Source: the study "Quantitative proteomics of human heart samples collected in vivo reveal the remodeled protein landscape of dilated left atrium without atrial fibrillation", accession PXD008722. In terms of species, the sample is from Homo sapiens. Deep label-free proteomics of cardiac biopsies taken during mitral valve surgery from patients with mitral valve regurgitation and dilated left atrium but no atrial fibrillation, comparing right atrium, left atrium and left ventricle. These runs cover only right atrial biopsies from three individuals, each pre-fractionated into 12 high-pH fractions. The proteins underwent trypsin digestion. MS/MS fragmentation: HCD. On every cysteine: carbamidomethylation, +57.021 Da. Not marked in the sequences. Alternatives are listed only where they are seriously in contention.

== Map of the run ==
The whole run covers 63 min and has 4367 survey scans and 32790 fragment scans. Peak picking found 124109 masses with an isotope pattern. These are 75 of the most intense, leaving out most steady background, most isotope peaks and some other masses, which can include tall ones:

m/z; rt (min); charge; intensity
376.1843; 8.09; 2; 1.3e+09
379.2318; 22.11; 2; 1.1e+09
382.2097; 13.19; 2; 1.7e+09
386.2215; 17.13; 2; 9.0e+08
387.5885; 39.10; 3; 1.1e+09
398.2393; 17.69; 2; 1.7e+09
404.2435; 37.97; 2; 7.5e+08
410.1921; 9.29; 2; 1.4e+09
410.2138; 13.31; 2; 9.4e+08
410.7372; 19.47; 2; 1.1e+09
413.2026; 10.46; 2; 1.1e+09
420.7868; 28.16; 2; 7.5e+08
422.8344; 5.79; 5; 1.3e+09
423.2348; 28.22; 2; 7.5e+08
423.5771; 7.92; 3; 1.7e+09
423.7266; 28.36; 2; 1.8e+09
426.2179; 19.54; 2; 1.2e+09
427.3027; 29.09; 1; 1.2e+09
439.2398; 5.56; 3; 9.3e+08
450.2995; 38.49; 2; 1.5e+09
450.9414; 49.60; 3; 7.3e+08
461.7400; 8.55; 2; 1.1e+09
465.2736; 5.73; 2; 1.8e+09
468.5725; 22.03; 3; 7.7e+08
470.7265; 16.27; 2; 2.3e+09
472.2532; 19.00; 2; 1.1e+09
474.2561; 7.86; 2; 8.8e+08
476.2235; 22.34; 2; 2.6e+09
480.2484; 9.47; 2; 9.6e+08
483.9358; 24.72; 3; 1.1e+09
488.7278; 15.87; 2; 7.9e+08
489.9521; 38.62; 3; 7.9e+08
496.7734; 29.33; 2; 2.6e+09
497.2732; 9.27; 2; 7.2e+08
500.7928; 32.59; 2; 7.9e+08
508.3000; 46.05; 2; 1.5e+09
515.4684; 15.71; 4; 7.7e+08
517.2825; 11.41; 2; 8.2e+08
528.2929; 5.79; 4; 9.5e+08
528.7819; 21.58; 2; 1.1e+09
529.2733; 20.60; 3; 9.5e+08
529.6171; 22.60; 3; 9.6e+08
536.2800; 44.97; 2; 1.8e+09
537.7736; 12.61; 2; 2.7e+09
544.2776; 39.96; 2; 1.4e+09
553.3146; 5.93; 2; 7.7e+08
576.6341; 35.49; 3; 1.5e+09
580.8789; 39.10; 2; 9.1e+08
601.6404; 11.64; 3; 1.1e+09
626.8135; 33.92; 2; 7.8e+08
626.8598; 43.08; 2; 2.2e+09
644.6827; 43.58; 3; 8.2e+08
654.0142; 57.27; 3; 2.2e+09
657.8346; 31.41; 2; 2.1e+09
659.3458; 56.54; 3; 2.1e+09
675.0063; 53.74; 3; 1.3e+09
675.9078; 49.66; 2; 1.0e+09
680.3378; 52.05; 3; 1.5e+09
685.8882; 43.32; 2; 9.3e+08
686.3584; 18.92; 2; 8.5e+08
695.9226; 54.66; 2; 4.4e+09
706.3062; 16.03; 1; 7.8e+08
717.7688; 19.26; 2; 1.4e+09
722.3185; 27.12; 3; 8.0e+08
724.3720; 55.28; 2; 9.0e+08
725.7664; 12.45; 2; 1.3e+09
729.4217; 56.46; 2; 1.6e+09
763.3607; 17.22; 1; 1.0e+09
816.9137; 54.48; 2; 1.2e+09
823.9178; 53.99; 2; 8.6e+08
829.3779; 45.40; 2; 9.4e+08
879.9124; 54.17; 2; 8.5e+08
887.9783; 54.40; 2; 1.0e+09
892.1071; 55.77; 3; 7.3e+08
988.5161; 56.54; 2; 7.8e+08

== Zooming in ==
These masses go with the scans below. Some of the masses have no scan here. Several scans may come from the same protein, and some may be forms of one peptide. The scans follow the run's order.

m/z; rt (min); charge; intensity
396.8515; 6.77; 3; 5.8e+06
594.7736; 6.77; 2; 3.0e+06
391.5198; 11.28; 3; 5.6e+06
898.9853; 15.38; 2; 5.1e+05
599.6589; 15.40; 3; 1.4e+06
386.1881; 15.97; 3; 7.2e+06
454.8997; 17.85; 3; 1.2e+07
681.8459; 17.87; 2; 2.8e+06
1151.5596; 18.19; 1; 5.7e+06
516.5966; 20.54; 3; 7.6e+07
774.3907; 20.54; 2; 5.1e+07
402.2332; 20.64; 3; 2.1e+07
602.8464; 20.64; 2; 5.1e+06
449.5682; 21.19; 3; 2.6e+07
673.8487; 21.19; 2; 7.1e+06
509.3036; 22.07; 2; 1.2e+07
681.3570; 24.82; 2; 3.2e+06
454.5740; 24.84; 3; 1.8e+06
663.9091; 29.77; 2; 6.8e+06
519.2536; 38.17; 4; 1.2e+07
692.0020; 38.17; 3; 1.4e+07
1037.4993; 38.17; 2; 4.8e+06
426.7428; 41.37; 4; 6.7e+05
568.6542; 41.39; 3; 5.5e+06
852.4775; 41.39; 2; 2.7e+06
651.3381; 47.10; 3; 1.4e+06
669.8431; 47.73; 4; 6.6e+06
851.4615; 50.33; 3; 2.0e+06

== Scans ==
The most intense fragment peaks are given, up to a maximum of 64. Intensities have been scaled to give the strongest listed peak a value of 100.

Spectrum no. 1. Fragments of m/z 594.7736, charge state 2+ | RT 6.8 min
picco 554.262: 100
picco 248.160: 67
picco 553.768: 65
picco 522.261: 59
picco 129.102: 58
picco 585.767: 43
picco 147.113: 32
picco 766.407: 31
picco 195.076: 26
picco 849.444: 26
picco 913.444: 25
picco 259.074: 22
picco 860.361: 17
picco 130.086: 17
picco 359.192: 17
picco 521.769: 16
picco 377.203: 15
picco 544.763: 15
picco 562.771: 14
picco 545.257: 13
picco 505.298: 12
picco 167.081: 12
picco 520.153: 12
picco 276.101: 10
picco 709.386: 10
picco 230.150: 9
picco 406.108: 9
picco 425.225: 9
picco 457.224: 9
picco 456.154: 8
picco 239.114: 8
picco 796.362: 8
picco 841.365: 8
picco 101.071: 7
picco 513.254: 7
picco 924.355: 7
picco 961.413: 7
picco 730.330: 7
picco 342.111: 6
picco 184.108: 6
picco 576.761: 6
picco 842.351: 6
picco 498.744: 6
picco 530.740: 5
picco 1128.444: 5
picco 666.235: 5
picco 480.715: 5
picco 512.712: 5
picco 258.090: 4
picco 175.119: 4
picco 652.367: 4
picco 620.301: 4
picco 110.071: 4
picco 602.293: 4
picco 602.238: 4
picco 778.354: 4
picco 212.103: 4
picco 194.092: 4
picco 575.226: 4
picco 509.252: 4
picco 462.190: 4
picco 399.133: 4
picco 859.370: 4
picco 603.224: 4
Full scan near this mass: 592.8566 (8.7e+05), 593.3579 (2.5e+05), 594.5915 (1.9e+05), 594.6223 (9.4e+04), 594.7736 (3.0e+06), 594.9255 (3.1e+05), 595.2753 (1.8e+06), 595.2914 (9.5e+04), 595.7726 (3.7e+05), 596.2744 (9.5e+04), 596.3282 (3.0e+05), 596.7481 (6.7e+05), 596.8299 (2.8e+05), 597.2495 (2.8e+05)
Marked peaks: 147.113 (y_1 +K), 248.160 (y_2 +T), 377.203 (y_3 +E), 505.298 (y_4 +K), 652.367 (y_5 +F), 709.386 (y_6 +G), 766.407 (y_7 +G), 913.444 (y_8 +M(+15.99)), 457.224 (y_8++), 530.740 (y_9++ +M(+15.99)), 276.101 (b_2 +QM(+15.99)), 129.102 (y_1-H2O), 130.086 (y_1-NH3), 230.150 (y_2-H2O), 359.192 (y_3-H2O), 849.444 (y_8-CH4SO), 425.225 (y_8-CH4SO++), 498.744 (y_9-CH4SO++), 212.103 (b_2-CH4SO), 258.090 (b_2-H2O), 259.074 (b_2-NH3), 406.108 (b_3-NH3), 520.153 (b_5-NH3), 666.235 (b_6-H2O), 924.355 (b_8-NH3), 462.190 (b_8-H2O++), 512.712 (b_9-H2O++), 101.071 (a_1), 562.771 (parent-CH4SO++), 585.767 (parent-H2O++)
Candidates:
1. QM(+15.99)M(+15.99)GGFKETK, probability 99%
Protein: Protein kinase C and casein kinase substrate in neurons protein 2 (PACSIN2, Q9UNF0)

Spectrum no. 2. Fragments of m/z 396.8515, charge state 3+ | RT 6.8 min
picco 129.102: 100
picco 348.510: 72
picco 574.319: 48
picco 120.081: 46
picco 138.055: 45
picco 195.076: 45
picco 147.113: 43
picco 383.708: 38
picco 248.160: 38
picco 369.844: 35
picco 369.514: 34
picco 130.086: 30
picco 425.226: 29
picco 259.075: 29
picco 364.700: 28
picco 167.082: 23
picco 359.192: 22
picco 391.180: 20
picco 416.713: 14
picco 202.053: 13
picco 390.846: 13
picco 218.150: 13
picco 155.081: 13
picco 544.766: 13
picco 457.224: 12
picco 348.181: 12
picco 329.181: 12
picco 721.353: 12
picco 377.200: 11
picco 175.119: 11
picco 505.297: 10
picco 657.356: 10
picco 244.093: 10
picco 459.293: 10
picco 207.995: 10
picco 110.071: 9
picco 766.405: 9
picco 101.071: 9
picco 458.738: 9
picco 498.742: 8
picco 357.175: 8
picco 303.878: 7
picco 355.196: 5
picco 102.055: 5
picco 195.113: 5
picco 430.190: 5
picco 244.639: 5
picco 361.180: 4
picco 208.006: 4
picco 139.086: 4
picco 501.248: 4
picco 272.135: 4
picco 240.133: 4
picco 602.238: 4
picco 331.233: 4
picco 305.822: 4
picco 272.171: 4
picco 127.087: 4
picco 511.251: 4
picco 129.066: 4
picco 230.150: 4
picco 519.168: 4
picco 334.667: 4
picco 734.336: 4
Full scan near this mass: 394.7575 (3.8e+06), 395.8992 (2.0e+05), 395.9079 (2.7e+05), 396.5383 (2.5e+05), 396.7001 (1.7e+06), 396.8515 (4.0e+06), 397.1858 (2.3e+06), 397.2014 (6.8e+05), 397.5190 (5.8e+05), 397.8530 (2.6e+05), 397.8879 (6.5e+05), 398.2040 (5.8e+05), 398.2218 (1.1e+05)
The same neutral mass as scan 1, at another charge and at about the same time. Shared peaks include scan 1's y_1, y_2, y_3, y_4, y_7 and y_8++.
Marked peaks: 147.113 (y_1 +K), 248.160 (y_2 +T), 377.200 (y_3 +E), 505.297 (y_4 +K), 355.196 (y_6++ +GF), 766.405 (y_7 +G), 383.708 (y_7++), 457.224 (y_8++ +M(+15.99)), 129.102 (y_1-H2O), 130.086 (y_1-NH3), 230.150 (y_2-H2O), 359.192 (y_3-H2O), 244.639 (y_4-NH3++), 425.226 (y_8-CH4SO++), 259.075 (b_2-NH3), 519.168 (b_5-H2O), 101.071 (a_1), 390.846 (parent-H2O+++), 391.180 (parent-NH3+++), 102.055 (immonium E), 120.081 (immonium F)
Candidates:
1. QM(+15.99)M(+15.99)GGFKETK, probability 99%
Protein: Protein kinase C and casein kinase substrate in neurons protein 2 (PACSIN2, Q9UNF0)
Probable second peptide in the scan: AM(+15.99)DQLAK, charge 2, m/z 396.70; its peaks: 218.150 (y_2), 331.233 (y_3), 459.293 (y_4), 574.319 (y_5), 721.353 (y_6)

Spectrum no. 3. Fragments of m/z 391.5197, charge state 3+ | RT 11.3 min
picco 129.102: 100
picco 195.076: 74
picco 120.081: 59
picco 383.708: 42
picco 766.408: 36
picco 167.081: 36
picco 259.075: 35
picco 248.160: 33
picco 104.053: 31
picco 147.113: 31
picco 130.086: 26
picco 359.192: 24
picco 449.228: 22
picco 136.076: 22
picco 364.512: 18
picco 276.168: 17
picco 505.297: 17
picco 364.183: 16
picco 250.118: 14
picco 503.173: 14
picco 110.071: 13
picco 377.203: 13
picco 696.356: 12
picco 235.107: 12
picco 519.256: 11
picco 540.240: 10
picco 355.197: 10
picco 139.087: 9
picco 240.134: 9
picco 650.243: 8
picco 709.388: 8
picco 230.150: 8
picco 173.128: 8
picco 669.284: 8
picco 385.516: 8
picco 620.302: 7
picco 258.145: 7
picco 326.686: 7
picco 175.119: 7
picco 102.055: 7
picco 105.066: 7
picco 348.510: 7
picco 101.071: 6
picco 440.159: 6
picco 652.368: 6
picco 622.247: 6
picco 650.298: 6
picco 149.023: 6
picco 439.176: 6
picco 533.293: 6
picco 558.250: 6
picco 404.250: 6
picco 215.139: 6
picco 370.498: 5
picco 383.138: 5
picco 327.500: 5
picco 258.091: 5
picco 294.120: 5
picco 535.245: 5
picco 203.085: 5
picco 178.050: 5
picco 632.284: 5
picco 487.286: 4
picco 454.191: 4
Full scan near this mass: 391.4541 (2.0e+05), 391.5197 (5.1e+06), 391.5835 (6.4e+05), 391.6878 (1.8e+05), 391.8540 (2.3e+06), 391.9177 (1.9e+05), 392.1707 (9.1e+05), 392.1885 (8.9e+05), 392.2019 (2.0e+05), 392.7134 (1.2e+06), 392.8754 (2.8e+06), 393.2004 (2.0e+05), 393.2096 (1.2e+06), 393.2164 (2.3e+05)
Relative to scan 1, the neutral mass is about 16.00 Da lighter. Recurring here: that scan's y_1, y_2, y_3, y_4, y_5, y_6 and y_7. Shifted by that mass, divided by the ion's charge: scan 1's y_8++ to 449.228.
Marked peaks: 147.113 (y_1 +K), 248.160 (y_2 +T), 377.203 (y_3 +E), 505.297 (y_4 +K), 652.368 (y_5 +F), 326.686 (y_5++), 709.388 (y_6 +G), 355.197 (y_6++), 766.408 (y_7 +G), 383.708 (y_7++), 449.228 (y_8++ +M), 129.102 (y_1-H2O), 130.086 (y_1-NH3), 230.150 (y_2-H2O), 359.192 (y_3-H2O), 487.286 (y_4-H2O), 258.091 (b_2-H2O), 259.075 (b_2-NH3), 503.173 (b_5-H2O), 650.243 (b_6-H2O), 454.191 (b_8-H2O++), 101.071 (a_1), 385.516 (parent-H2O+++), 240.134 (KE-H2O internal), 258.145 (KE internal), 276.168 (FK internal), 102.055 (immonium E), 104.053 (immonium M), 120.081 (immonium F)
Candidates:
1. QM(+15.99)MGGFKETK, probability 99%
Protein: Protein kinase C and casein kinase substrate in neurons protein 2 (PACSIN2, Q9UNF0)

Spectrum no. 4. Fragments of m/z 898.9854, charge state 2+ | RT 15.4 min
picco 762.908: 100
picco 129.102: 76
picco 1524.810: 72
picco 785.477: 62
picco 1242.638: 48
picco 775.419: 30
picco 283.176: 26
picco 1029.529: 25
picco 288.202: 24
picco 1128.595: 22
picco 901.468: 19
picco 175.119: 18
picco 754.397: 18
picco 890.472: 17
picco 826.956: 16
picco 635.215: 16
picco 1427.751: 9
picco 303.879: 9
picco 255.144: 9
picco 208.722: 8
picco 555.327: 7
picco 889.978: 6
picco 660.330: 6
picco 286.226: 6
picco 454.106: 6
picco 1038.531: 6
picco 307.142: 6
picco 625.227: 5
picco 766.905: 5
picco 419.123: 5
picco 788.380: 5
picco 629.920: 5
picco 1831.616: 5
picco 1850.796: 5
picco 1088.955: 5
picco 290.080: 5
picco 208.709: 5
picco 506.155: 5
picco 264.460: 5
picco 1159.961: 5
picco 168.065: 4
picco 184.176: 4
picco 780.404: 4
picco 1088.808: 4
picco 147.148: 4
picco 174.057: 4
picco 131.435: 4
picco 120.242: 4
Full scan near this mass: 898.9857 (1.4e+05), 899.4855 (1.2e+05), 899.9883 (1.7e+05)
Marked peaks: 175.119 (y_1 +R), 288.202 (y_2 +I), 660.330 (y_5 +ENE), 788.380 (y_6 +Q), 901.468 (y_7 +L), 1029.529 (y_8 +Q), 1128.595 (y_9 +V), 1242.638 (y_10 +N), 1427.751 (y_12 +GK), 1524.810 (y_13 +P), 762.908 (y_13++), 826.956 (y_14++ +K), 555.327 (b_6), 754.397 (y_13-NH3++), 255.144 (b_3-H2O), 889.978 (parent-H2O++), 890.472 (parent-NH3++), 283.176 (KPG internal)
Candidates:
1. GSKPGKNVQLQENEIR, probability 99%
Protein: Serine/threonine-protein phosphatase PP1-gamma catalytic subunit (PPP1CC, P36873)

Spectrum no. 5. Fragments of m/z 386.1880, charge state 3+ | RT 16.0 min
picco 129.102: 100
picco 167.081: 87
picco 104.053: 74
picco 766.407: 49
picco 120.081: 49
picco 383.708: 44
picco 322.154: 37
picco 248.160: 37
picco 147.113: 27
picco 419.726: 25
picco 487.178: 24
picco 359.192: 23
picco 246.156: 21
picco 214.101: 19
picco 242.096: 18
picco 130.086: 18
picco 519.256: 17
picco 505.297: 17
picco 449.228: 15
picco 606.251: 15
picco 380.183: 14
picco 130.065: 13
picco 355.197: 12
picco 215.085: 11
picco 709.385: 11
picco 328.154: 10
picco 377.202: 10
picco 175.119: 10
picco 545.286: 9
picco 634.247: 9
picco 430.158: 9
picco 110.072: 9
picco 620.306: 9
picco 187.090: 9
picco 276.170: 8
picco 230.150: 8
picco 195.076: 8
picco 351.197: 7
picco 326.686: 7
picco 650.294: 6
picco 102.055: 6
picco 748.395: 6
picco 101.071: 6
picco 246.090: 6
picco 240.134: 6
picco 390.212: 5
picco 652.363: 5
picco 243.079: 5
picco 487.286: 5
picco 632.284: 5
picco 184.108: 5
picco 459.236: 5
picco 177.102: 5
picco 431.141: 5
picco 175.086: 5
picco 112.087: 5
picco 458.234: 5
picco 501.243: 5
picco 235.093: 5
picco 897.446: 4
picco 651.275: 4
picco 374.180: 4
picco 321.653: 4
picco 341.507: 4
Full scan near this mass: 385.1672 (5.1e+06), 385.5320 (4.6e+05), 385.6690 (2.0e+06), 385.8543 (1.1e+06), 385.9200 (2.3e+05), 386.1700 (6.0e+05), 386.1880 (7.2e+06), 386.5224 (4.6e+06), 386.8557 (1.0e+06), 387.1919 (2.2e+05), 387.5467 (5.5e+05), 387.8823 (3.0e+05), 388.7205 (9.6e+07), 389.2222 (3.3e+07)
Against scan 3, the neutral mass is about 16.00 Da lighter. The peaks in common include scan 3's y_4, y_5, y_5++, y_6, y_6++, y_7, y_7++ and y_8++.
Marked peaks: 147.113 (y_1 +K), 248.160 (y_2 +T), 377.202 (y_3 +E), 505.297 (y_4 +K), 652.363 (y_5 +F), 326.686 (y_5++), 709.385 (y_6 +G), 355.197 (y_6++), 766.407 (y_7 +G), 383.708 (y_7++), 897.446 (y_8 +M), 449.228 (y_8++), 129.102 (y_1-H2O), 130.086 (y_1-NH3), 230.150 (y_2-H2O), 359.192 (y_3-H2O), 487.286 (y_4-H2O), 748.395 (y_7-H2O), 242.096 (b_2-H2O), 243.079 (b_2-NH3), 430.158 (b_4-H2O), 431.141 (b_4-NH3), 487.178 (b_5-H2O), 634.247 (b_6-H2O), 101.071 (a_1), 380.183 (parent-H2O+++), 246.090 (MGG internal), 276.170 (FK internal), 390.212 (GGFK internal), 102.055 (immonium E), 104.053 (immonium M), 120.081 (immonium F)
Candidates:
1. QMMGGFKETK, probability 99%
Protein: Protein kinase C and casein kinase substrate in neurons protein 2 (PACSIN2, Q9UNF0)

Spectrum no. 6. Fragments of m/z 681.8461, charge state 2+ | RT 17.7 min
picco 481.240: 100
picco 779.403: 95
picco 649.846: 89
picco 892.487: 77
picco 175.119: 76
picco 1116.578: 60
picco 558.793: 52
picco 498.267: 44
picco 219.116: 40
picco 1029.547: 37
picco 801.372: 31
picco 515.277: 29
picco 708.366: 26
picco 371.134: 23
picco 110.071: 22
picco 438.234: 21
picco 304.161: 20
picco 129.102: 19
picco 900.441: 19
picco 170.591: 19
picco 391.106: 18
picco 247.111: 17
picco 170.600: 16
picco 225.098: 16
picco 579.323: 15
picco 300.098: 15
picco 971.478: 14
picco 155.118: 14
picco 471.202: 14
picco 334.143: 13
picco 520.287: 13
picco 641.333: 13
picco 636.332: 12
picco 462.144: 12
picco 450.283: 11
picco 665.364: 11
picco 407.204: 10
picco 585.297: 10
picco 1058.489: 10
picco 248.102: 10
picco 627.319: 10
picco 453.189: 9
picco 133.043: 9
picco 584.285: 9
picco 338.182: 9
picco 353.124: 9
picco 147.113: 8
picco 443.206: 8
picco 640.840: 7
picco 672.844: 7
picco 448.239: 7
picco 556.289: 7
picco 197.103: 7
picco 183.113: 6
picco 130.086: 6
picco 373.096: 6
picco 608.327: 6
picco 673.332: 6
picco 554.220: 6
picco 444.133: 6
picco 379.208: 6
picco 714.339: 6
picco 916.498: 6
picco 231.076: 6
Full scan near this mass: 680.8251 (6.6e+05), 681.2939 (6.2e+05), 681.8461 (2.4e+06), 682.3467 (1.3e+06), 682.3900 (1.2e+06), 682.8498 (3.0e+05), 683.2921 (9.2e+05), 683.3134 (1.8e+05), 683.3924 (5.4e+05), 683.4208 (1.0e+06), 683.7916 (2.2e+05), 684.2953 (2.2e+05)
Marked peaks: 175.119 (y_1 +R), 450.283 (y_3 +FK), 579.323 (y_4 +E), 708.366 (y_5 +E), 779.403 (y_6 +A), 892.487 (y_7 +L), 1029.547 (y_8 +H), 515.277 (y_8++), 1116.578 (y_9 +S), 558.793 (y_9++), 608.327 (y_10++ +V), 247.111 (b_2 +M(+15.99)V), 334.143 (b_3 +S), 471.202 (b_4 +H), 584.285 (b_5 +L), 438.234 (y_7-NH3++), 183.113 (b_2-CH4SO), 407.204 (b_4-CH4SO), 453.189 (b_4-H2O), 520.287 (b_5-CH4SO), 219.116 (a_2), 443.206 (a_4), 556.289 (a_5), 649.846 (parent-CH4SO++), 672.844 (parent-H2O++), 673.332 (parent-NH3++), 197.103 (SH-CO internal), 225.098 (SH internal), 338.182 (SHL internal), 110.071 (immonium H)
Candidates:
1. M(+15.99)VSHLAEEFKR, probability 99%
Protein: Heat shock-related 70 kDa protein 2 (HSPA2, P54652)

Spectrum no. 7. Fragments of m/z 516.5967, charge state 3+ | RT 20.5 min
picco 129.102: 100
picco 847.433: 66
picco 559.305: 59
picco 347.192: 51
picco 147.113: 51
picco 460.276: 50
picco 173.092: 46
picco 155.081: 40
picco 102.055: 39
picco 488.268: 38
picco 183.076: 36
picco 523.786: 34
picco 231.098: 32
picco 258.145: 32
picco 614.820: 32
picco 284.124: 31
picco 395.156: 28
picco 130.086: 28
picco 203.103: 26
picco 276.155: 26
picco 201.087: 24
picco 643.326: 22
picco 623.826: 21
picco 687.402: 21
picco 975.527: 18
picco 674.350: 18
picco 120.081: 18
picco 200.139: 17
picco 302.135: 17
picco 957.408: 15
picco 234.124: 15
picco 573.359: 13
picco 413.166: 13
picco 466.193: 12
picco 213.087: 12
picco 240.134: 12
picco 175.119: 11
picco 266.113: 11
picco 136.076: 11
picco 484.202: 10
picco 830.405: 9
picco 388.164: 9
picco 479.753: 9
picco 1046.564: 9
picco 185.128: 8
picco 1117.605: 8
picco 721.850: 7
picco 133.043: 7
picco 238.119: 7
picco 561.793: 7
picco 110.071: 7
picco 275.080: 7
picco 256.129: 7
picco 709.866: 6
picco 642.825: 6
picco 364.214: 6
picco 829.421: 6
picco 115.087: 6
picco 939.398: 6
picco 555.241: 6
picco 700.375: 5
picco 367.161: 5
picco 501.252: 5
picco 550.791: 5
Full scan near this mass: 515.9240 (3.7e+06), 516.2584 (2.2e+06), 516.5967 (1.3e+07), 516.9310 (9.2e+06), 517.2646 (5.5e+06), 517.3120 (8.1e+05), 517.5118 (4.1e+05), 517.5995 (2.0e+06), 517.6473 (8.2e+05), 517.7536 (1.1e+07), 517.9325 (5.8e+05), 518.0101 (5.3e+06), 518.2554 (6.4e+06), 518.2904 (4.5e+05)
Marked peaks: 147.113 (y_1 +K), 276.155 (y_2 +E), 347.192 (y_3 +A), 460.276 (y_4 +L), 573.359 (y_5 +L), 687.402 (y_6 +N), 847.433 (y_7 +C), 975.527 (y_8 +K), 488.268 (y_8++), 1046.564 (y_9 +A), 523.786 (y_9++), 1117.605 (y_10 +A), 559.305 (y_10++), 623.826 (y_11++ +E), 674.350 (y_12++ +T), 709.866 (y_13++ +A), 201.087 (b_2 +EA), 302.135 (b_3 +T), 129.102 (y_1-H2O), 130.086 (y_1-NH3), 258.145 (y_2-H2O), 829.421 (y_7-H2O), 830.405 (y_7-NH3), 479.753 (y_8-NH3++), 550.791 (y_10-NH3++), 614.820 (y_11-H2O++), 183.076 (b_2-H2O), 284.124 (b_3-H2O), 413.166 (b_4-H2O), 484.202 (b_5-H2O), 555.241 (b_6-H2O), 957.408 (b_9-H2O), 102.055 (a_1), 173.092 (a_2), 185.128 (LA internal), 200.139 (AK internal), 203.103 (TE-CO internal), 213.087 (TE-H2O internal), 231.098 (TE internal), 275.080 (CN internal), 388.164 (CNL internal), 501.252 (CNLL internal), 133.043 (immonium C(cam))
Candidates:
1. EATEAAKCNLLAEK, probability 99%
Protein: Alpha-2-HS-glycoprotein (AHSG, P02765)

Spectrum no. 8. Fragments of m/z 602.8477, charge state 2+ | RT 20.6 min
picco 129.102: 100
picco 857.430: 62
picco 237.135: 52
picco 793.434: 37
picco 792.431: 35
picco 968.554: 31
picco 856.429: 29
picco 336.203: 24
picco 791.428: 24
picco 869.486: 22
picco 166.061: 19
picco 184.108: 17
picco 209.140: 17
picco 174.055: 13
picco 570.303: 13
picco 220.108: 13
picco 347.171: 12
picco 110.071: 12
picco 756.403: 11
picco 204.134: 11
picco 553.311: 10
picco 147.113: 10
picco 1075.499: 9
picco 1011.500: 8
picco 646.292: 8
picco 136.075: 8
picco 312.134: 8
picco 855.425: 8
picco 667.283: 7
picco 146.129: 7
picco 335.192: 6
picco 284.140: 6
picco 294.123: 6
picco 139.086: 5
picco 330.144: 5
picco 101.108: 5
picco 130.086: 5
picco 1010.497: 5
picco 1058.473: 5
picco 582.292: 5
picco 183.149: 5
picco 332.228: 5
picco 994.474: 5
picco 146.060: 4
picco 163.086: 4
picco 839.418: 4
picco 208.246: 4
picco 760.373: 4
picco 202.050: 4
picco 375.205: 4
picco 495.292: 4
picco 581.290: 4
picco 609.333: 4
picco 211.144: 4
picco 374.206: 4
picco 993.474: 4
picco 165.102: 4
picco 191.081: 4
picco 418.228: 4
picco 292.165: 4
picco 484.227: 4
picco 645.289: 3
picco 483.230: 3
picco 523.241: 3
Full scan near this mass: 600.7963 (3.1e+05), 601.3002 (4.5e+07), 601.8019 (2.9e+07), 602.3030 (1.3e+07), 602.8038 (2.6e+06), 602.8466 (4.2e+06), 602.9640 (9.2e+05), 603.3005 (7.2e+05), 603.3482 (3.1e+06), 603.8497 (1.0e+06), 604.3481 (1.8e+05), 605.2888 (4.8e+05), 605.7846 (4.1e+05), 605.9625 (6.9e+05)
Marked peaks: 147.113 (y_1 +K), 204.134 (y_2 +G), 332.228 (y_3 +K), 495.292 (y_4 +Y), 609.333 (y_5 +N), 756.403 (y_6 +F), 869.486 (y_7 +I), 968.554 (y_8 +V), 553.311 (y_9++ +H), 237.135 (b_2 +VH), 336.203 (b_3 +V), 129.102 (y_1-H2O), 130.086 (y_1-NH3), 856.429 (b_7-NH3), 209.140 (a_2), 375.205 (IFN internal), 101.108 (immonium K), 110.071 (immonium H), 136.075 (immonium Y)
Candidates:
1. VHVIFNYKGK, probability 99%
Protein: Calreticulin (CALR, P27797)

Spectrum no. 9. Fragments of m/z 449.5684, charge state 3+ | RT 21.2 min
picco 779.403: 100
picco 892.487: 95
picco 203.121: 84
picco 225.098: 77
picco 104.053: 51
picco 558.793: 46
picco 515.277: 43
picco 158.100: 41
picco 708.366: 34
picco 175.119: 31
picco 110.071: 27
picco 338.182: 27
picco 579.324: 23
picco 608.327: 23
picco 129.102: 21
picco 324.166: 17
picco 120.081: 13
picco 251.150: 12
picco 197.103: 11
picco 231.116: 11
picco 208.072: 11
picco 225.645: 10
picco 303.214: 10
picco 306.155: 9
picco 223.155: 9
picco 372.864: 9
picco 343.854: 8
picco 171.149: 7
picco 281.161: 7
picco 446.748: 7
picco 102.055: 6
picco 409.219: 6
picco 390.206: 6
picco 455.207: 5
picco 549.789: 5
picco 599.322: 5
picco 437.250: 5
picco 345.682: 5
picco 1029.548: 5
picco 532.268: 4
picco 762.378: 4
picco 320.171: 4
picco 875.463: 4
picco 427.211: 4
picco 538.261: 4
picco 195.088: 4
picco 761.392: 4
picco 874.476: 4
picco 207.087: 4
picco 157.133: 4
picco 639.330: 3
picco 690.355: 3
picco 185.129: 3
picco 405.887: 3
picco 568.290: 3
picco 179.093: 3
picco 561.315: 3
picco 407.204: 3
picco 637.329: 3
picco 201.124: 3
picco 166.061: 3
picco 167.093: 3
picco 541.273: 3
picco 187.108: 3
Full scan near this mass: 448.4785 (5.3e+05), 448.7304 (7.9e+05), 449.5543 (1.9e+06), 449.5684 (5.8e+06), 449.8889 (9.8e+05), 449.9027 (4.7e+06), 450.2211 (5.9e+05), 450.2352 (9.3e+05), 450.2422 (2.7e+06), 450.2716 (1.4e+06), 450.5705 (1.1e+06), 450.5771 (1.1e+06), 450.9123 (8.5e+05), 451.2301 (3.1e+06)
Against scan 6, the neutral mass is about 15.99 Da lighter. Recurring here: scan 6's y_4, y_5, y_6, y_7, y_8, y_8++, y_9++ and y_10++. Moved by the same mass: scan 6's b_2 to 231.116, b_4 to 455.207, b_5 to 568.290.
Marked peaks: 175.119 (y_1 +R), 303.214 (y_2 +K), 225.645 (y_3++ +F), 579.324 (y_4 +E), 708.366 (y_5 +E), 779.403 (y_6 +A), 390.206 (y_6++), 892.487 (y_7 +L), 446.748 (y_7++), 1029.548 (y_8 +H), 515.277 (y_8++), 343.854 (y_8+++), 558.793 (y_9++ +S), 372.864 (y_9+++), 608.327 (y_10++ +V), 405.887 (y_10+++), 231.116 (b_2 +MV), 455.207 (b_4 +SH), 568.290 (b_5 +L), 639.330 (b_6 +A), 320.171 (b_6++), 561.315 (y_4-H2O), 281.161 (y_4-H2O++), 690.355 (y_5-H2O), 345.682 (y_5-H2O++), 761.392 (y_6-H2O), 762.378 (y_6-NH3), 874.476 (y_7-H2O), 875.463 (y_7-NH3), 549.789 (y_9-H2O++), 599.322 (y_10-H2O++), 203.121 (a_2), 427.211 (a_4), 157.133 (LA-CO internal), 185.129 (LA internal), 187.108 (VS internal), 197.103 (SH-CO internal), 207.087 (SH-H2O internal), 223.155 (HL-CO internal), 225.098 (SH internal), 251.150 (HL internal), 306.155 (VSH-H2O internal), 324.166 (VSH internal), 338.182 (SHL internal), 409.219 (SHLA internal), 437.250 (VSHL internal), 102.055 (immonium E), 104.053 (immonium M), 110.071 (immonium H), 120.081 (immonium F)
Candidates:
1. MVSHLAEEFKR, probability 99%
Protein: Heat shock-related 70 kDa protein 2 (HSPA2, P54652)

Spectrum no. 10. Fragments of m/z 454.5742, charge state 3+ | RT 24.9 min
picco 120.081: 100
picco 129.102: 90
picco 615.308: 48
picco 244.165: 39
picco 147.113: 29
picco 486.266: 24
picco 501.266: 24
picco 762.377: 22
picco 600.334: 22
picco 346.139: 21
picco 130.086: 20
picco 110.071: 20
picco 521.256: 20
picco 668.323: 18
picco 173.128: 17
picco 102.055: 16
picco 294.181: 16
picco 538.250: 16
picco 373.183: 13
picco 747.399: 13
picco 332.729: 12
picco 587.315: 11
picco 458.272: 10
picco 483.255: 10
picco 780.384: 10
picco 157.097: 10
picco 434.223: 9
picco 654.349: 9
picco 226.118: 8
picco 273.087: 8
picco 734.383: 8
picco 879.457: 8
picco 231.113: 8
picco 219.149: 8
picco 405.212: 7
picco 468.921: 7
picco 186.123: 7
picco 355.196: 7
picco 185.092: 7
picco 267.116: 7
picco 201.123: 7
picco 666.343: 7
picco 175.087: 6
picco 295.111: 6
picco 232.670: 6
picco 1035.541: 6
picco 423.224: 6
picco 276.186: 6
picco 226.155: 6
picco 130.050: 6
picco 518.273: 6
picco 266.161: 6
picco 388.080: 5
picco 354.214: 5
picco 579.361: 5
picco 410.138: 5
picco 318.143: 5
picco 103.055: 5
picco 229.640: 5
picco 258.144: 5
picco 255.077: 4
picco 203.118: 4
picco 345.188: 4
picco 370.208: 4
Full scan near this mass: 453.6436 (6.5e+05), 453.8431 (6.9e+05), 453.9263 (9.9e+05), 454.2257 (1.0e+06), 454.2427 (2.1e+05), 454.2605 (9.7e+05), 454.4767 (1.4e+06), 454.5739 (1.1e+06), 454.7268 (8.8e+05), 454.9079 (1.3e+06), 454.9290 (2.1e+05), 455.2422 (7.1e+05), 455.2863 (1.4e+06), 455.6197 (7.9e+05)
Marked peaks: 147.113 (y_1 +K), 244.165 (y_2 +P), 501.266 (y_4 +EQ), 600.334 (y_5 +V), 747.399 (y_6 +F), 373.183 (b_3 +SRE), 486.266 (b_4 +L), 615.308 (b_5 +E), 762.377 (b_6 +F), 129.102 (y_1-H2O), 130.086 (y_1-NH3), 226.155 (y_2-H2O), 354.214 (y_3-H2O), 355.196 (y_3-NH3), 483.255 (y_4-H2O), 345.188 (a_3), 458.272 (a_4), 587.315 (a_5), 734.383 (a_6), 226.118 (QP internal), 102.055 (immonium E), 120.081 (immonium F)
Candidates:
1. SRELEFVEQPK, probability 99%
Protein: Coiled-coil domain-containing protein 141 (CCDC141, Q6ZP82)

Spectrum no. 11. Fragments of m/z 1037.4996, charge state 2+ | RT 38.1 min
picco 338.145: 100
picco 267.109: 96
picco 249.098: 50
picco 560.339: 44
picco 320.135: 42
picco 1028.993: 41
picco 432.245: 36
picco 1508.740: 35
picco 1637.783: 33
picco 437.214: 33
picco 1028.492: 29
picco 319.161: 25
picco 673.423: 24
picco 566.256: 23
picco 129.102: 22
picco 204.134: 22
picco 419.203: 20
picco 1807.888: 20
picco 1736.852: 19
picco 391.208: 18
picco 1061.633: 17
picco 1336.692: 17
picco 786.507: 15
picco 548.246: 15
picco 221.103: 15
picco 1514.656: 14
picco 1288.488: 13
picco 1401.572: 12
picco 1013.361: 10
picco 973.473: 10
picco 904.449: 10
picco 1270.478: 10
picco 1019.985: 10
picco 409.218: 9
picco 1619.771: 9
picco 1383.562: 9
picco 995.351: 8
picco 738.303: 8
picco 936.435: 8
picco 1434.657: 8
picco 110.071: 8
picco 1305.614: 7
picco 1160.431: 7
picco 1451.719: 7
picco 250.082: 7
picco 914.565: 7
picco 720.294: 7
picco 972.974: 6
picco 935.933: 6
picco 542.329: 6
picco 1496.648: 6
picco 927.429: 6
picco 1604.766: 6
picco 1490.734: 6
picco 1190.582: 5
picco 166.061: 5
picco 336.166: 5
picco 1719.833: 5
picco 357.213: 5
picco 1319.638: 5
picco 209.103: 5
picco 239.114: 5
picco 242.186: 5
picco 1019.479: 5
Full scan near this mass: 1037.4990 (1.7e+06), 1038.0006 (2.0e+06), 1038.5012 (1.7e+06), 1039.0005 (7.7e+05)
Marked peaks: 204.134 (y_2 +GK), 319.161 (y_3 +D), 432.245 (y_4 +L), 560.339 (y_5 +K), 673.423 (y_6 +L), 786.507 (y_7 +L), 914.565 (y_8 +Q), 1061.633 (y_9 +F), 1336.692 (y_11 +CD), 1451.719 (y_12 +D), 1508.740 (y_13 +G), 1637.783 (y_14 +E), 1736.852 (y_15 +V), 1807.888 (y_16 +A), 904.449 (y_16++), 972.974 (y_17++ +H), 267.109 (b_2 +EH), 338.145 (b_3 +A), 437.214 (b_4 +V), 566.256 (b_5 +E), 738.303 (b_7 +GD), 1013.361 (b_9 +CD), 1160.431 (b_10 +F), 1288.488 (b_11 +Q), 1401.572 (b_12 +L), 1514.656 (b_13 +L), 935.933 (b_16++ +KLD), 129.102 (y_1-H2O), 542.329 (y_5-H2O), 1490.734 (y_13-H2O), 1619.771 (y_14-H2O), 1719.833 (y_15-NH3), 249.098 (b_2-H2O), 320.135 (b_3-H2O), 419.203 (b_4-H2O), 548.246 (b_5-H2O), 720.294 (b_7-H2O), 995.351 (b_9-H2O), 1270.478 (b_11-H2O), 1383.562 (b_12-H2O), 1496.648 (b_13-H2O), 927.429 (b_16-NH3++), 239.114 (a_2), 409.218 (a_4), 1028.492 (parent-H2O++), 1028.993 (parent-NH3++), 209.103 (HA internal), 242.186 (LK internal), 357.213 (KLD internal), 110.071 (immonium H), 936.435 (b_16++ isotope), 973.473 (y_17++ isotope)
Candidates:
1. EHAVEGDCDFQLLKLDGK, probability 99%
Protein: Alpha-2-HS-glycoprotein (AHSG, P02765)

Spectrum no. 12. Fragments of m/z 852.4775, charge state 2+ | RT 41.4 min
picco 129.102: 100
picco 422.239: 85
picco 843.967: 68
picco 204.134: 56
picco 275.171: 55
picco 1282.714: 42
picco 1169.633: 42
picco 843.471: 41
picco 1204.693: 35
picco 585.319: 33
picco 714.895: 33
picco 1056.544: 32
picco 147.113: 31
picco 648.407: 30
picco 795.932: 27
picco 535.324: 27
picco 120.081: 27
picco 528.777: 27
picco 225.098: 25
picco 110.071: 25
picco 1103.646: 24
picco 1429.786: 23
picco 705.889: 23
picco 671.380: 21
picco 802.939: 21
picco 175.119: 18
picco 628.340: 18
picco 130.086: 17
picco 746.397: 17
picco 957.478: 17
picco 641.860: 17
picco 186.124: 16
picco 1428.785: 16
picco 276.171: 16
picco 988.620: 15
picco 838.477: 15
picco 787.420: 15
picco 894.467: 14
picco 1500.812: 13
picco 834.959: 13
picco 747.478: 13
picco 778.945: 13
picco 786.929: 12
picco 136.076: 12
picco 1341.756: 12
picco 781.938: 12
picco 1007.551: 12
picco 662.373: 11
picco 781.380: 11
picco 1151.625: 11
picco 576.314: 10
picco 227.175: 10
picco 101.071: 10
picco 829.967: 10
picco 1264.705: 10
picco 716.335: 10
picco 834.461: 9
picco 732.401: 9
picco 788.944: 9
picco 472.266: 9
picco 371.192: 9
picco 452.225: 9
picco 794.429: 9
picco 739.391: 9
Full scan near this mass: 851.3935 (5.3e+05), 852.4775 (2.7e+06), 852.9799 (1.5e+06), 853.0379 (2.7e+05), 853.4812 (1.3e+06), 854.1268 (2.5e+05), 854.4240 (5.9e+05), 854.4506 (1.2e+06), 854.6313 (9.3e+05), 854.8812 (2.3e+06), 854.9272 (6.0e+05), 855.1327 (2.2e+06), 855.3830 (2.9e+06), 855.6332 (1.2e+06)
Marked peaks: 147.113 (y_1 +K), 204.134 (y_2 +G), 275.171 (y_3 +A), 422.239 (y_4 +F), 535.324 (y_5 +I), 648.407 (y_6 +L), 747.478 (y_7 +V), 988.620 (y_9 +QL), 1103.646 (y_10 +D), 1204.693 (y_11 +T), 1341.756 (y_12 +H), 671.380 (y_12++), 1428.785 (y_13 +S), 714.895 (y_13++), 778.945 (y_14++ +K), 276.171 (b_2 +FK), 716.335 (b_6), 957.478 (b_8 +QL), 1056.544 (b_9 +V), 528.777 (b_9++), 1169.633 (b_10 +L), 585.319 (b_10++), 1282.714 (b_11 +I), 641.860 (b_11++), 1429.786 (b_12 +F), 1500.812 (b_13 +A), 129.102 (y_1-H2O), 130.086 (y_1-NH3), 186.124 (y_2-H2O), 662.373 (y_12-H2O++), 705.889 (y_13-H2O++), 1151.625 (b_10-H2O), 576.314 (b_10-H2O++), 1264.705 (b_11-H2O), 843.471 (parent-H2O++), 843.967 (parent-NH3++), 225.098 (SH internal), 227.175 (LI internal), 101.071 (immonium Q), 110.071 (immonium H), 120.081 (immonium F)
Candidates:
1. FKSHTDQLVLIFAGK, probability 99%
Protein: Ubiquilin-1 (UBQLN1, Q9UMX0)

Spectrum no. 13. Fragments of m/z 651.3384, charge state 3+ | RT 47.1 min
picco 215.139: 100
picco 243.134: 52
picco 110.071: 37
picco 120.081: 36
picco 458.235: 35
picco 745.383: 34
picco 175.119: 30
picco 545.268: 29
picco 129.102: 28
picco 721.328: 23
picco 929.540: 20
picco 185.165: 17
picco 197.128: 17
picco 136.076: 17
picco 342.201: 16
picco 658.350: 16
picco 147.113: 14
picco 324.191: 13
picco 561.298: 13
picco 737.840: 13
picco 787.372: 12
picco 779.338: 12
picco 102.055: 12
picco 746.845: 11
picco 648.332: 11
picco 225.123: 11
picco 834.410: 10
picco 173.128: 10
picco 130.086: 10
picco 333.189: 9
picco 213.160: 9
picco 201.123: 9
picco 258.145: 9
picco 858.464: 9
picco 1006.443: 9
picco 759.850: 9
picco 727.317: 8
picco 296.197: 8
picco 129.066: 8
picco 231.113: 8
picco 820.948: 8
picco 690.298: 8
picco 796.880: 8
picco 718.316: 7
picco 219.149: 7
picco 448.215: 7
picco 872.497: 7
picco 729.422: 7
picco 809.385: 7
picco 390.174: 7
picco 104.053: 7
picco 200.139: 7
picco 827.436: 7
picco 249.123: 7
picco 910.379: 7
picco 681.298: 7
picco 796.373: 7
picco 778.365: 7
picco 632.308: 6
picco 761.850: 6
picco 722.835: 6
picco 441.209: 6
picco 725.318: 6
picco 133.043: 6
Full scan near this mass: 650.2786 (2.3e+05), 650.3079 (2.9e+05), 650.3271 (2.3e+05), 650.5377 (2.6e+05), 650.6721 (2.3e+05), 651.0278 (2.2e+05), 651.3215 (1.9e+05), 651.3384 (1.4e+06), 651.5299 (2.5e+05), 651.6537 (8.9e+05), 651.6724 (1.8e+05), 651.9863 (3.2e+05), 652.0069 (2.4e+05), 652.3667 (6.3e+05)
Marked peaks: 147.113 (y_1 +K), 729.422 (y_6), 929.540 (y_8 +SL), 632.308 (b_6), 779.338 (b_7 +M(+15.99)), 390.174 (b_7++), 910.379 (b_8 +M), 129.102 (y_1-H2O), 130.086 (y_1-NH3), 258.145 (y_2-NH3), 1006.443 (b_9-NH3), 102.055 (immonium E), 104.053 (immonium M)
Candidates:
1. M(+15.99)KGELGM(+15.99)MLSLQNVIQK, probability 70%
2. none of these, probability 30%
Protein: Armadillo repeat-containing protein 1 (ARMC1, Q9NVT9), if the peptide is right

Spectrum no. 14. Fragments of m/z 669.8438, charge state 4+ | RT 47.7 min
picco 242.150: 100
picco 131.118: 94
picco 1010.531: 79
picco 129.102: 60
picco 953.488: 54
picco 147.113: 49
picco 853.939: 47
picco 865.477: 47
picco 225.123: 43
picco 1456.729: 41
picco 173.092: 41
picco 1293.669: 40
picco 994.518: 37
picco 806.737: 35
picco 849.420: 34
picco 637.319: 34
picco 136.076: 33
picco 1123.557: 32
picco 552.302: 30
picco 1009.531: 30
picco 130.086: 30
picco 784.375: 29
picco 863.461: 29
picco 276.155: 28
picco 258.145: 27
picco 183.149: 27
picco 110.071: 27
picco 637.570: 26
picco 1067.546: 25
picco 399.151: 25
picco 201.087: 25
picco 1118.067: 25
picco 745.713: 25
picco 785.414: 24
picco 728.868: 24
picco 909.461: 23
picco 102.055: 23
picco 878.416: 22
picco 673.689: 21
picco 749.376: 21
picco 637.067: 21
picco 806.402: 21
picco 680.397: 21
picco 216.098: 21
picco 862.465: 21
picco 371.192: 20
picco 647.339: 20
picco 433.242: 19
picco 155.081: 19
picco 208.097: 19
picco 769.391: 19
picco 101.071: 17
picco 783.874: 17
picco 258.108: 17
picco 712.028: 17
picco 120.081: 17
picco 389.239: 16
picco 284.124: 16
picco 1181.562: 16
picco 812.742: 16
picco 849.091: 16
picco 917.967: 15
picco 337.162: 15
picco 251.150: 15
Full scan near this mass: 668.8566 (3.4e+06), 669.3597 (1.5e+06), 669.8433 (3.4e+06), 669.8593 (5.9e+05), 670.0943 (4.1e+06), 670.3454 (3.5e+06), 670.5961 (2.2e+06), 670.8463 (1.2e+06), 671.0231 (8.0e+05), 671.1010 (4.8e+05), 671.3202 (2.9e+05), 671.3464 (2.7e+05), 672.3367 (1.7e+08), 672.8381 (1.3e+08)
Marked peaks: 147.113 (y_1 +K), 276.155 (y_2 +E), 389.239 (y_3 +I), 552.302 (y_4 +Y), 680.397 (y_5 +K), 865.477 (y_7 +GQ), 433.242 (y_7++), 994.518 (y_8 +E), 1123.557 (y_9 +E), 1293.669 (y_11 +GL), 647.339 (y_11++), 1456.729 (y_12 +Y), 728.868 (y_12++), 785.414 (y_13++ +L), 853.939 (y_14++ +H), 917.967 (y_15++ +Q), 953.488 (y_16++ +A), 673.689 (y_17+++ +L), 1067.546 (y_18++ +D), 712.028 (y_18+++), 1118.067 (y_19++ +T), 745.713 (y_19+++), 769.391 (y_20+++ +A), 242.150 (b_2 +IQ), 371.192 (b_3 +E), 129.102 (y_1-H2O), 130.086 (y_1-NH3), 258.145 (y_2-H2O), 909.461 (y_15-NH3++), 225.123 (b_2-NH3), 155.081 (AT-H2O internal), 173.092 (AT internal), 201.087 (EA internal), 251.150 (HL internal), 258.108 (QE internal), 337.162 (AQH internal), 101.071 (immonium Q), 102.055 (immonium E), 110.071 (immonium H), 136.076 (immonium Y)
Candidates:
1. IQEATDLAQHLYGLEEGQKYIEK, probability 99%
Protein: Coiled-coil domain-containing protein 141 (CCDC141, Q6ZP82)

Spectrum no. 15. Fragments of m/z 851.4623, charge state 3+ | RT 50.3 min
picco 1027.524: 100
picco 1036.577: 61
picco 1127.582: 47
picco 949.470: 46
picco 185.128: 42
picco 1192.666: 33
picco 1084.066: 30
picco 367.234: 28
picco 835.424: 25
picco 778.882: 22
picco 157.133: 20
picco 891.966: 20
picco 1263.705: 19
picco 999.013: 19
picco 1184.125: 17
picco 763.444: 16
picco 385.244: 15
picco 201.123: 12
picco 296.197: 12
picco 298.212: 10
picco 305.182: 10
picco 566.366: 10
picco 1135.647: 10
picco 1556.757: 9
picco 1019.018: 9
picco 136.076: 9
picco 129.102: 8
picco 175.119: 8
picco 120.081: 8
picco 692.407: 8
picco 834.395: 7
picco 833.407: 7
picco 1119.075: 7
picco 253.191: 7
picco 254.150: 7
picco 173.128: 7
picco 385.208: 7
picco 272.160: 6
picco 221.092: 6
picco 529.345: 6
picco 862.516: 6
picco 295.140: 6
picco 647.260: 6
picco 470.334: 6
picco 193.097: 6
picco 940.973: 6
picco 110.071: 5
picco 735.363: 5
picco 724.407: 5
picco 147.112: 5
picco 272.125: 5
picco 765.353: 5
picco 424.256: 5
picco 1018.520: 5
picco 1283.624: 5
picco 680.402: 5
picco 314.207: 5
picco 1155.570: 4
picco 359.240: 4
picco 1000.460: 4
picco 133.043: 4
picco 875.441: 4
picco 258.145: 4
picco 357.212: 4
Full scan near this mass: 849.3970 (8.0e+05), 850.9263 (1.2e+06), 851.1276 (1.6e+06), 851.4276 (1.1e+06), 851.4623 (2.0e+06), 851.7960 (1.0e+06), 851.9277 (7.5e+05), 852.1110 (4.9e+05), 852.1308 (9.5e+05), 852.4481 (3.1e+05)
Marked peaks: 147.112 (y_1 +K), 305.182 (y_3 +SA), 765.353 (y_7), 1155.570 (y_10 +RPH), 1283.624 (y_11 +Q), 735.363 (y_13++ +SV), 1556.757 (y_14 +S), 778.882 (y_14++), 835.424 (y_15++ +I), 891.966 (y_16++ +I), 999.013 (y_18++ +VD), 1027.524 (y_19++ +G), 1084.066 (y_20++ +L), 1127.582 (y_21++ +S), 1184.125 (y_22++ +L), 185.128 (b_2 +LA), 298.212 (b_3 +L), 385.244 (b_4 +S), 129.102 (y_1-H2O), 201.123 (y_2-NH3), 940.973 (y_17-NH3++), 1018.520 (y_19-H2O++), 1019.018 (y_19-NH3++), 1119.075 (y_21-NH3++), 367.234 (b_4-H2O), 157.133 (a_2), 254.150 (ALS-H2O internal), 258.145 (SLG internal), 272.125 (GVD internal), 272.160 (ALS internal), 296.197 (LSL-H2O internal), 314.207 (LSL internal), 357.212 (SLGV internal), 385.208 (LGVD internal), 110.071 (immonium H), 133.043 (immonium C(cam))
Candidates:
1. LALSLGVDIISSVQRPHCSNVSAK via the M+1 peak, probability 99%
Protein: Coiled-coil domain-containing protein 141 (CCDC141, Q6ZP82)

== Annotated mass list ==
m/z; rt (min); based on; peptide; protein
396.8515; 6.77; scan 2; QM(+15.99)M(+15.99)GGFKETK; PACSIN2
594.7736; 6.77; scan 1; QM(+15.99)M(+15.99)GGFKETK; PACSIN2
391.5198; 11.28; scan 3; QM(+15.99)MGGFKETK; PACSIN2
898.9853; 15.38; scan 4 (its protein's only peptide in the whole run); GSKPGKNVQLQENEIR; PPP1CC (rests on one peptide)
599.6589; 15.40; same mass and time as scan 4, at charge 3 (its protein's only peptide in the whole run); GSKPGKNVQLQENEIR; PPP1CC (rests on one peptide)
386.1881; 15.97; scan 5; QMMGGFKETK; PACSIN2
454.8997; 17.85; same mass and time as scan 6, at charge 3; M(+15.99)VSHLAEEFKR; HSPA2
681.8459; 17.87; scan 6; M(+15.99)VSHLAEEFKR; HSPA2
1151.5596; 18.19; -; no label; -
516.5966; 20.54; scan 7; EATEAAKCNLLAEK; AHSG
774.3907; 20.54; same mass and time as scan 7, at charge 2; EATEAAKCNLLAEK; AHSG
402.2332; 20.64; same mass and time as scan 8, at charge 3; VHVIFNYKGK; CALR
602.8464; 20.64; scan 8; VHVIFNYKGK; CALR
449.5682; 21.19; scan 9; MVSHLAEEFKR; HSPA2
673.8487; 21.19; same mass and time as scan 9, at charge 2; MVSHLAEEFKR; HSPA2
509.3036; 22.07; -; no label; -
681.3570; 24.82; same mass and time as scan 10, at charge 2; SRELEFVEQPK; CCDC141
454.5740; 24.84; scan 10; SRELEFVEQPK; CCDC141
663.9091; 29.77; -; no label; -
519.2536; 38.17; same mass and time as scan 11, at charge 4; EHAVEGDCDFQLLKLDGK; AHSG
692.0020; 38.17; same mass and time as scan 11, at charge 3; EHAVEGDCDFQLLKLDGK; AHSG
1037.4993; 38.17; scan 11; EHAVEGDCDFQLLKLDGK; AHSG
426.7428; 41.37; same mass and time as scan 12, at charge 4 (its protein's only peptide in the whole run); FKSHTDQLVLIFAGK; UBQLN1 (rests on one peptide)
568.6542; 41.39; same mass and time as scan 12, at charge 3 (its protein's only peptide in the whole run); FKSHTDQLVLIFAGK; UBQLN1 (rests on one peptide)
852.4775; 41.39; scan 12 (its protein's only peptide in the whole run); FKSHTDQLVLIFAGK; UBQLN1 (rests on one peptide)
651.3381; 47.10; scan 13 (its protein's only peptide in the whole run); M(+15.99)KGELGM(+15.99)MLSLQNVIQK (uncertain); ARMC1, if the peptide is right (rests on one peptide)
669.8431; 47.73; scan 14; IQEATDLAQHLYGLEEGQKYIEK; CCDC141
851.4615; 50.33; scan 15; LALSLGVDIISSVQRPHCSNVSAK via the M+1 peak; CCDC141

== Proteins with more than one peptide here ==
- Scans 7 and 11: 2 peptides of Alpha-2-HS-glycoprotein (AHSG, P02765). These scans cover residues 107-124 and 212-225 of its 367 residues.
- Scans 10, 14 and 15: 3 peptides of Coiled-coil domain-containing protein 141 (CCDC141, Q6ZP82). These scans cover residues 805-815, 843-866 and 1070-1092 of its 1530 residues.